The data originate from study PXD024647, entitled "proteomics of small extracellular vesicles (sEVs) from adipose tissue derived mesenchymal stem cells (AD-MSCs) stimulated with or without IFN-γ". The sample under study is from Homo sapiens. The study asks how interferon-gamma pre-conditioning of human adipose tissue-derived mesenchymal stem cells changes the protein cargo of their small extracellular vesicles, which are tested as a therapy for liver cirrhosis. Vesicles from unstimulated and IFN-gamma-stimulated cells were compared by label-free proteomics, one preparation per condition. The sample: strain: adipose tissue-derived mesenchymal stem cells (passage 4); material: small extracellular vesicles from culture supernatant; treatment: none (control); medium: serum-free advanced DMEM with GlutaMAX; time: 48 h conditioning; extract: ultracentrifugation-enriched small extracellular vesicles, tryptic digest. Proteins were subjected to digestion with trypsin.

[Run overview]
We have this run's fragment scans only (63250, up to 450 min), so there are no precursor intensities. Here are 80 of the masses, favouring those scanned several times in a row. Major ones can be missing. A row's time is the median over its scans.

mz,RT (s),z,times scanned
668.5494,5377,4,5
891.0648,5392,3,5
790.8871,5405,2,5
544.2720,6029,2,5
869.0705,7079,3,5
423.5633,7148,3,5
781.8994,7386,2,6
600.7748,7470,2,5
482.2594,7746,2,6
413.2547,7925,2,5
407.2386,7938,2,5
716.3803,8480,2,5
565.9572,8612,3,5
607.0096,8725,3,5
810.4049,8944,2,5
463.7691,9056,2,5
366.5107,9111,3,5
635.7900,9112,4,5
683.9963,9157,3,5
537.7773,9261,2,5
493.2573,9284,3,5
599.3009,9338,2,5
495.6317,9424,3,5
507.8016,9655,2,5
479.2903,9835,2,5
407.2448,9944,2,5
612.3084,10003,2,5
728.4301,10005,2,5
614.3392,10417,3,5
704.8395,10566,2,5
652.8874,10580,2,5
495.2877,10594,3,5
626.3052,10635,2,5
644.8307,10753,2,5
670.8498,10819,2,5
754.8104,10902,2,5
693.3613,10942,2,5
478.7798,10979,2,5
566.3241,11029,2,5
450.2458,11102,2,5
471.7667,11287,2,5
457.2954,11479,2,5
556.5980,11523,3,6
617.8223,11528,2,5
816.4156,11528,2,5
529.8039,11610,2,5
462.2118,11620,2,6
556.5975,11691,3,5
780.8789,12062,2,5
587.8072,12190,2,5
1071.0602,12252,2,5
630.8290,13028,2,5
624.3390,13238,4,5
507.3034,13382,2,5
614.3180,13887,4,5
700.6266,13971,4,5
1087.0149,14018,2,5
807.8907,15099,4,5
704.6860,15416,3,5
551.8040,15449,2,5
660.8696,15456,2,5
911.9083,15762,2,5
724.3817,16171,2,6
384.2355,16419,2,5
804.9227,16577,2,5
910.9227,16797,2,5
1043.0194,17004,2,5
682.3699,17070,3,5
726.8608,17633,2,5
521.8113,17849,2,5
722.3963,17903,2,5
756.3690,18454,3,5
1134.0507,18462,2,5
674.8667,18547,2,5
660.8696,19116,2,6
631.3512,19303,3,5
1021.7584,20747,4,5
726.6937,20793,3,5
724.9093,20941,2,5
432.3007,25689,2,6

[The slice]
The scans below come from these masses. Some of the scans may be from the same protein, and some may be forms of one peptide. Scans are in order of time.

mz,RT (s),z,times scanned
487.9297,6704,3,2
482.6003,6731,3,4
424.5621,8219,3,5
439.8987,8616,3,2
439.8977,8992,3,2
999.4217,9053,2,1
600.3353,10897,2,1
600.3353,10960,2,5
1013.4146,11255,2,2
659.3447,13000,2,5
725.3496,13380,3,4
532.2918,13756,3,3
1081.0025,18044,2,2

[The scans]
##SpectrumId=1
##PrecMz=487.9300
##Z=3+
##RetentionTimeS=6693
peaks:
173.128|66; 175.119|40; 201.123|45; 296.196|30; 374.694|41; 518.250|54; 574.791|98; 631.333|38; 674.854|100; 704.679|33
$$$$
Candidate: LSIIATDH[+15.9949]TYRR
P(correct): 70%
Matched peaks: y1 +R = 175.12, y5 2+ = 374.69, y8 2+ +ATD = 518.25, y9 2+ +I = 574.79, y10 2+ +I = 631.33, y11 2+ +S = 674.85, b2 +LS = 201.12, b3-H2O = 296.20, a2 = 173.13

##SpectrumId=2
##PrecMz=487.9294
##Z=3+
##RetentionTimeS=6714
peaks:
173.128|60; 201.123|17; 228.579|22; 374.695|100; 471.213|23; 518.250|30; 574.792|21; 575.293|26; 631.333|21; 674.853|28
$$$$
Candidate: LSIIATDH[+15.9949]TYRR
P(correct): 35%
Matched peaks: y5 2+ = 374.70, y8 2+ +ATD = 518.25, y9 2+ +I = 574.79, y10 2+ +I = 631.33, y11 2+ +S = 674.85, b2 +LS = 201.12, a2 = 173.13, y9 2+ iso1 = 575.29

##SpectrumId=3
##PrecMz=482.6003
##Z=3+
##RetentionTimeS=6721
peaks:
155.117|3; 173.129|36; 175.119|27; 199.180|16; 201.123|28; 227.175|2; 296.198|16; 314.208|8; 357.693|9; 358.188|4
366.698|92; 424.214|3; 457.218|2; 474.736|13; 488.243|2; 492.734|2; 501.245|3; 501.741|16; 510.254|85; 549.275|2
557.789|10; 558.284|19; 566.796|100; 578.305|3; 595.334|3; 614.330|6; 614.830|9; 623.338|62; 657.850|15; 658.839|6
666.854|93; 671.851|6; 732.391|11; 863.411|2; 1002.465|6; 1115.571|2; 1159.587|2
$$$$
Candidate: LSIIATDHTYRR
P(correct): 99%
Matched peaks: y1 +R = 175.12, y4 +TYR = 595.33, y5 +H = 732.39, y5 2+ = 366.70, y6 2+ +D = 424.21, y7 2+ +T = 474.74, y8 2+ +A = 510.25, y9 2+ +I = 566.80, y10 2+ +I = 623.34, y11 2+ +S = 666.85, b2 +LS = 201.12, b3 +I = 314.21, b10 = 1115.57, b10 2+ = 558.28, y4-NH3 = 578.31, y5-H2O 2+ = 357.69, y5-NH3 2+ = 358.19, y8-H2O 2+ = 501.25, y8-NH3 2+ = 501.74, y9-H2O 2+ = 557.79, y10-H2O 2+ = 614.33, y10-NH3 2+ = 614.83, y11-H2O 2+ = 657.85, b3-H2O = 296.20, a2 = 173.13, II-CO internal = 199.18, II internal = 227.18

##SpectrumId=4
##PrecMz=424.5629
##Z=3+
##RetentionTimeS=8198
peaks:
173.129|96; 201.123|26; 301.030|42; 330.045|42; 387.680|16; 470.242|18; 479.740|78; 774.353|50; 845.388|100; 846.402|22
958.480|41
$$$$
Candidate: LSIIATD[-18.0106]HTYR
P(correct): 15%
Alternatives: LSIIAT[-18.0106]DHTYR, 10%; LSIIATDHT[-18.0106]YR, 10%
The doubt is over which residue is modified.
Matched peaks, taking the likeliest candidate: y6 = 774.35, y6 2+ = 387.68, y7 +A = 845.39, y8 +I = 958.48, y8 2+ = 479.74, b2 +LS = 201.12, a2 = 173.13

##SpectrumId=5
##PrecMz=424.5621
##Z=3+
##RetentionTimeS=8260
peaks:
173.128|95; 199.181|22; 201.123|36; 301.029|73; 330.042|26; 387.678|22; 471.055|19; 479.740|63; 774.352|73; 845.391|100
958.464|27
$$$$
Candidate: LSIIATD[-18.0106]HTYR
P(correct): 15%
Alternatives: LSIIAT[-18.0106]DHTYR, 10%; LSIIATDHT[-18.0106]YR, 10%
The doubt is over which residue is modified.
Matched peaks, taking the likeliest candidate: y6 = 774.35, y6 2+ = 387.68, y7 +A = 845.39, y8 +I = 958.46, y8 2+ = 479.74, b2 +LS = 201.12, a2 = 173.13

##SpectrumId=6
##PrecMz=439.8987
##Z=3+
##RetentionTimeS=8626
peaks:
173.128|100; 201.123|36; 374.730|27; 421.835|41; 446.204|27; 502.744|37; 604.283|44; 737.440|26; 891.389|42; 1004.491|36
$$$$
Candidate: LSIIATDHT[+27.9949]YR
P(correct): 35%
Matched peaks: y4 = 604.28, y7 +ATD = 891.39, y7 2+ = 446.20, y8 +I = 1004.49, y8 2+ = 502.74, b2 +LS = 201.12, a2 = 173.13

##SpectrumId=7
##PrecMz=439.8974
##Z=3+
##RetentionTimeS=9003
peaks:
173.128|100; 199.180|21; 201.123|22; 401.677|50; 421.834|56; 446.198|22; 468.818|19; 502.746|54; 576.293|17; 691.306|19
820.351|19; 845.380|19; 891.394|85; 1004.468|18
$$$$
Compared with scan 3, the neutral mass is about 128.11 Da lighter. The peaks in common include that scan's b2. Moved by the same mass, divided by the ion's charge: that scan's y8 2+ to 446.20 (y7 2+ here), y9 2+ to 502.75 (y8 2+ here).
Candidate: LSIIAT[+27.9949]DHTYR
P(correct): 90%
Matched peaks: y4 = 576.29, y5 +D = 691.31, y6 +T[+27.9949] = 820.35, y7 +A = 891.39, y7 2+ = 446.20, y8 +I = 1004.47, y8 2+ = 502.75, b2 +LS = 201.12, y6-H2O 2+ = 401.68, a2 = 173.13

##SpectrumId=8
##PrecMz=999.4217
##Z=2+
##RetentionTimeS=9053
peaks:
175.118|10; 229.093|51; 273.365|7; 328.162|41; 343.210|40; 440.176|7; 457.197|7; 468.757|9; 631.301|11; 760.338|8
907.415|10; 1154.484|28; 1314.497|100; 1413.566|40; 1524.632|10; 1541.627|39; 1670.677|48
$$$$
Candidate: NNVEQVC[+57.0215]C[+57.0215]SFEC[+57.0215]QPAR
P(correct): 99%
Matched peaks: y1 +R = 175.12, y3 +PA = 343.21, y5 +C[+57.0215]Q = 631.30, y6 +E = 760.34, y7 +F = 907.42, y9 +C[+57.0215]S = 1154.48, y10 +C[+57.0215] = 1314.50, y11 +V = 1413.57, y12 +Q = 1541.63, y13 +E = 1670.68, b2 +NN = 229.09, b3 +V = 328.16, b4 +E = 457.20, b4-NH3 = 440.18

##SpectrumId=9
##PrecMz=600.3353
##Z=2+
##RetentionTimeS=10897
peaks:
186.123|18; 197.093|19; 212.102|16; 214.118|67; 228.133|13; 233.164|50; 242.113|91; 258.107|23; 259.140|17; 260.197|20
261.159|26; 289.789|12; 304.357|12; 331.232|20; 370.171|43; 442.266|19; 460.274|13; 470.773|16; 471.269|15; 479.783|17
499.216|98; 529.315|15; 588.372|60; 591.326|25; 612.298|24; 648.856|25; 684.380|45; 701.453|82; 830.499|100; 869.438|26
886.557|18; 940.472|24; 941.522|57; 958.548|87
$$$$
Candidate: [+27.9949]-NVQELKEAIK
P(correct): 90%
Matched peaks: y2 +IK = 260.20, y3 +A = 331.23, y4 +E = 460.27, y5 +K = 588.37, y6 +L = 701.45, y7 +E = 830.50, y8 +Q = 958.55, y8 2+ = 479.78, y9 2+ +V = 529.32, b2 +[+27.9949]-NV = 242.11, b3 +Q = 370.17, b4 +E = 499.22, b5 +L = 612.30, b7 +KE = 869.44, b8 +A = 940.47, y4-H2O = 442.27, y8-NH3 = 941.52, y8-H2O 2+ = 470.77, y8-NH3 2+ = 471.27, a2 = 214.12, p-H2O 2+ = 591.33, VQ internal = 228.13, QE internal = 258.11

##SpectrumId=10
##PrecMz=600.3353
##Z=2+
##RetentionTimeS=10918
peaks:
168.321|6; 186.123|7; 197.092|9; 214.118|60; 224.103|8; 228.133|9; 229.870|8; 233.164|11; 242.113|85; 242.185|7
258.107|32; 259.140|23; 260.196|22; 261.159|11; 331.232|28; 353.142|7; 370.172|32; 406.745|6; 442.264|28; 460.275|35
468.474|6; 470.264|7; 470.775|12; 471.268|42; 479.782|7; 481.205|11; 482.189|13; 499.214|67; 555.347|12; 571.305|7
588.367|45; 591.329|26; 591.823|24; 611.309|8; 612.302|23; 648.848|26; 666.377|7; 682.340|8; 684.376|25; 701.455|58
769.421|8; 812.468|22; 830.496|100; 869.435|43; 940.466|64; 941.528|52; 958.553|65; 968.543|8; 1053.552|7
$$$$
Same precursor as scan 9 and at about the same time. Recurring here: that scan's y2, y3, y4, y5, y6, y7, y8 and y8 2+.
Candidate: [+27.9949]-NVQELKEAIK
P(correct): 80%
Matched peaks: y2 +IK = 260.20, y3 +A = 331.23, y4 +E = 460.28, y5 +K = 588.37, y6 +L = 701.46, y7 +E = 830.50, y8 +Q = 958.55, y8 2+ = 479.78, b2 +[+27.9949]-NV = 242.11, b3 +Q = 370.17, b4 +E = 499.21, b5 +L = 612.30, b7 +KE = 869.44, b8 +A = 940.47, b9 +I = 1053.55, y2-H2O = 242.19, y4-H2O = 442.26, y7-H2O 2+ = 406.75, y8-NH3 = 941.53, y8-H2O 2+ = 470.78, y8-NH3 2+ = 471.27, b2-H2O = 224.10, b3-NH3 = 353.14, b4-H2O = 481.21, b4-NH3 = 482.19, a2 = 214.12, p-H2O 2+ = 591.33, p-NH3 2+ = 591.82, VQ internal = 228.13, QE internal = 258.11

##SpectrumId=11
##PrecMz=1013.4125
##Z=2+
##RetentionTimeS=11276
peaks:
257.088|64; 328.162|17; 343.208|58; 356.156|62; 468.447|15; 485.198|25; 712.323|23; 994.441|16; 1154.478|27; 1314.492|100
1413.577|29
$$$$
Relative to scan 8, this peptide measures about 27.98 Da heavier. Recurring here: scan 8's y3, y9, y10 and y11.
Candidate: [+27.9949]-NNVEQVC[+57.0215]C[+57.0215]SFEC[+57.0215]QPAR
P(correct): 90%
Matched peaks: y3 +PAR = 343.21, y8 = 994.44, y9 +C[+57.0215] = 1154.48, y10 +C[+57.0215] = 1314.49, y11 +V = 1413.58, b2 +[+27.9949]-NN = 257.09, b3 +V = 356.16, b4 +E = 485.20, b6 +QV = 712.32, a3 = 328.16

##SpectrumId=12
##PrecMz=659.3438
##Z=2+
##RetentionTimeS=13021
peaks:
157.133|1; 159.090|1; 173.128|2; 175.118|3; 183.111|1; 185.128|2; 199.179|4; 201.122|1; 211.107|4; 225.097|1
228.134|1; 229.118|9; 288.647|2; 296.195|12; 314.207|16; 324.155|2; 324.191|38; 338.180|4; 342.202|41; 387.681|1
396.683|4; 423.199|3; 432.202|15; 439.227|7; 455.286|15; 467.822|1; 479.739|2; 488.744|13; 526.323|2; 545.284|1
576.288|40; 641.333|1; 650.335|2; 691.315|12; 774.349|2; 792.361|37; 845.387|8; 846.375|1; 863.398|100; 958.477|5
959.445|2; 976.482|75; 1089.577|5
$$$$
Candidate: [+27.9949]-LSIIATDHTYR
P(correct): 85%
Matched peaks: y1 +R = 175.12, y2 +Y = 338.18, y3 +T = 439.23, y4 +H = 576.29, y5 +D = 691.32, y6 +T = 792.36, y6 2+ = 396.68, y7 +A = 863.40, y7 2+ = 432.20, y8 +I = 976.48, y8 2+ = 488.74, y9 +I = 1089.58, y9 2+ = 545.28, b2 +[+27.9949]-LS = 229.12, b3 +I = 342.20, b4 +I = 455.29, b5 +A = 526.32, y6-H2O = 774.35, y6-H2O 2+ = 387.68, y7-H2O = 845.39, y7-NH3 = 846.38, y7-H2O 2+ = 423.20, y8-H2O = 958.48, y8-NH3 = 959.45, y8-H2O 2+ = 479.74, b2-H2O = 211.11, b3-H2O = 324.19, a2 = 201.12, a3 = 314.21, p-H2O 2+ = 650.34, IA-CO internal = 157.13, IA internal = 185.13

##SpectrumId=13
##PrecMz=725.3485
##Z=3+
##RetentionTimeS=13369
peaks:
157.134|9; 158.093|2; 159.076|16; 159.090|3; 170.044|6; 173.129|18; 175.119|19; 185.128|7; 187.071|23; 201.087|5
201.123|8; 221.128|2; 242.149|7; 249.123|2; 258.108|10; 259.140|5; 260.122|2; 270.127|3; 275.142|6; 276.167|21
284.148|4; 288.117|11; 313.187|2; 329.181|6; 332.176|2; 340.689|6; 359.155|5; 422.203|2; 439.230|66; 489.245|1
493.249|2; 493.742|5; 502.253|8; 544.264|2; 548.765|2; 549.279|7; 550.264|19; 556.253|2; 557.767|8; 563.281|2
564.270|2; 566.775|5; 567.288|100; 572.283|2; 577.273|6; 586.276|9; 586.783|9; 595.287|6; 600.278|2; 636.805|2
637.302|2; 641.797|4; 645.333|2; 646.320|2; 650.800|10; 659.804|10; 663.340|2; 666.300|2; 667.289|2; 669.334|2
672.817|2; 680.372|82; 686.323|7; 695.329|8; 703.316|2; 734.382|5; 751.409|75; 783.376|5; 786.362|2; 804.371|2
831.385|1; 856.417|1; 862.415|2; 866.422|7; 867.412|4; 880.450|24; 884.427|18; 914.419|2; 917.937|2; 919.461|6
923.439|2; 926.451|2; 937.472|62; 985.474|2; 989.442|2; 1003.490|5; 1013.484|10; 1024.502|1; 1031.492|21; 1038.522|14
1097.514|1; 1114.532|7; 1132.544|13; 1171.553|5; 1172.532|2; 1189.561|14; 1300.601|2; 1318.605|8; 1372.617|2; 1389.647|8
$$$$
Candidate: SLQWM[+57.0215]AGGTFTGEALQYTR
P(correct): 65%
Matched peaks: y1 +R = 175.12, y2 +T = 276.17, y3 +Y = 439.23, y4 +Q = 567.29, y4 2+ = 284.15, y5 +L = 680.37, y5 2+ = 340.69, y6 +A = 751.41, y7 +E = 880.45, y8 +G = 937.47, y9 +T = 1038.52, y16 2+ = 923.44, b2 +SL = 201.12, b3 +Q = 329.18, b5 +WM[+57.0215] = 703.32, b7 +AG = 831.39, b9 +GT = 989.44, y1-NH3 = 158.09, y2-NH3 = 259.14, y3-NH3 = 422.20, y4-H2O = 549.28, y4-NH3 = 550.26, y4-H2O 2+ = 275.14, y5-NH3 = 663.34, y5-NH3 2+ = 332.18, y6-NH3 = 734.38, y8-H2O = 919.46, y16-H2O 2+ = 914.42, a2 = 173.13, AL-CO internal = 157.13, GT internal = 159.08, AL internal = 185.13, GE internal = 187.07, EA internal = 201.09, TF-CO internal = 221.13, LQ internal = 242.15, TF internal = 249.12, GEA internal = 258.11, TGE internal = 288.12, ALQ internal = 313.19, TGEA internal = 359.16, immonium W = 159.09

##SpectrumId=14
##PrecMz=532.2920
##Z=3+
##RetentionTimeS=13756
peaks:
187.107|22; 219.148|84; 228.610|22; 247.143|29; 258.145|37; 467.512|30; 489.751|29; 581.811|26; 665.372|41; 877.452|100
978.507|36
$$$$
Candidate: VFSVAITPDHLE[+14.0157]PR
P(correct): 35%
Matched peaks: y5 = 665.37, y7 +PD = 877.45, y8 +T = 978.51, y8 2+ = 489.75, y10 2+ +AI = 581.81, b2 +VF = 247.14, a2 = 219.15, SV internal = 187.11, SVA internal = 258.15

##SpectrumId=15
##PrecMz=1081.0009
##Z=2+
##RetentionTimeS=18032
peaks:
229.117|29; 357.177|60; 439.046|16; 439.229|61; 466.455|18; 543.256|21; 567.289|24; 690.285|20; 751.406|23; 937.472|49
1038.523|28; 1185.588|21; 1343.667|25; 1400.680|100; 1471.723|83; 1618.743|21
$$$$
Candidate: [+27.9949]-SLQWM[+15.9949]AGGTFTGEALQYTR
P(correct): 70%
Alternatives: S[+27.9949]LQWM[+15.9949]AGGTFTGEALQYTR, 20%
The doubt is over which residue is modified.
Matched peaks, taking the likeliest candidate: y3 +YTR = 439.23, y4 +Q = 567.29, y6 +AL = 751.41, y8 +GE = 937.47, y9 +T = 1038.52, y10 +F = 1185.59, y12 +GT = 1343.67, y13 +G = 1400.68, y14 +A = 1471.72, y15 +M[+15.9949] = 1618.74, b2 +[+27.9949]-SL = 229.12, b3 +Q = 357.18, b4 +W = 543.26, b5 +M[+15.9949] = 690.29

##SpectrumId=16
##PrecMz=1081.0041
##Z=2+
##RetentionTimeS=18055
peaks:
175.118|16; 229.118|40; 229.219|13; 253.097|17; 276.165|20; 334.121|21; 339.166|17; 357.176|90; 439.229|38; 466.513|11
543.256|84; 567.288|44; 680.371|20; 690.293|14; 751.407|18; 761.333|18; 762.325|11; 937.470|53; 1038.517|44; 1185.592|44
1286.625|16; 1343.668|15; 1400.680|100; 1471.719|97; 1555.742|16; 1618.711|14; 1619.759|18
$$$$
Candidate: [+27.9949]-SLQWM[+15.9949]AGGTFTGEALQYTR
P(correct): 75%
Alternatives: S[+27.9949]LQWM[+15.9949]AGGTFTGEALQYTR, 15%
The doubt is over which residue is modified.
Matched peaks, taking the likeliest candidate: y1 +R = 175.12, y2 +T = 276.17, y3 +Y = 439.23, y4 +Q = 567.29, y5 +L = 680.37, y6 +A = 751.41, y8 +GE = 937.47, y9 +T = 1038.52, y10 +F = 1185.59, y11 +T = 1286.63, y12 +G = 1343.67, y13 +G = 1400.68, y14 +A = 1471.72, b2 +[+27.9949]-SL = 229.12, b3 +Q = 357.18, b4 +W = 543.26, b5 +M[+15.9949] = 690.29, b6 +A = 761.33, b3-H2O = 339.17, WM[+15.9949] internal = 334.12

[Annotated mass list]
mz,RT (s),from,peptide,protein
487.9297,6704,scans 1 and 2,LSIIATDH[+15.9949]TYRR (uncertain),"COL6A1, if the peptide is right"
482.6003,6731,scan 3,LSIIATDHTYRR,COL6A1
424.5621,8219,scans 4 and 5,LSIIATD[-18.0106]HTYR (only a guess),"COL6A1, if the peptide is right"
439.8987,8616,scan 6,LSIIATDHT[+27.9949]YR (only a guess),"COL6A1, if the peptide is right"
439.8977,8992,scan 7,LSIIAT[+27.9949]DHTYR,COL6A1
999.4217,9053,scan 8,NNVEQVC[+57.0215]C[+57.0215]SFEC[+57.0215]QPAR,COL6A1
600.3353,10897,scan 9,[+27.9949]-NVQELKEAIK,COL6A1
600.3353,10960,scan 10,[+27.9949]-NVQELKEAIK (uncertain),"COL6A1, if the peptide is right"
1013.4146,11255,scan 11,[+27.9949]-NNVEQVC[+57.0215]C[+57.0215]SFEC[+57.0215]QPAR,COL6A1
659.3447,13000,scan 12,[+27.9949]-LSIIATDHTYR,COL6A1
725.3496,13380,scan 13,SLQWM[+57.0215]AGGTFTGEALQYTR (uncertain),"COL6A1, if the peptide is right"
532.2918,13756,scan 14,VFSVAITPDHLE[+14.0157]PR (only a guess),"COL6A1, if the peptide is right"
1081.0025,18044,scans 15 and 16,[+27.9949]-SLQWM[+15.9949]AGGTFTGEALQYTR (site uncertain),COL6A1

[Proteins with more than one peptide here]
- Scans 3, 7, 8, 9, 11, 12, 15 and 16: 5 peptides of Collagen alpha-1(VI) chain (COL6A1, P12109). These scans cover residues 200-211, 241-256 and 683-711 of its 1028 residues. Scans 1, 2, 4, 5, 6, 10, 13 and 14 may belong here too.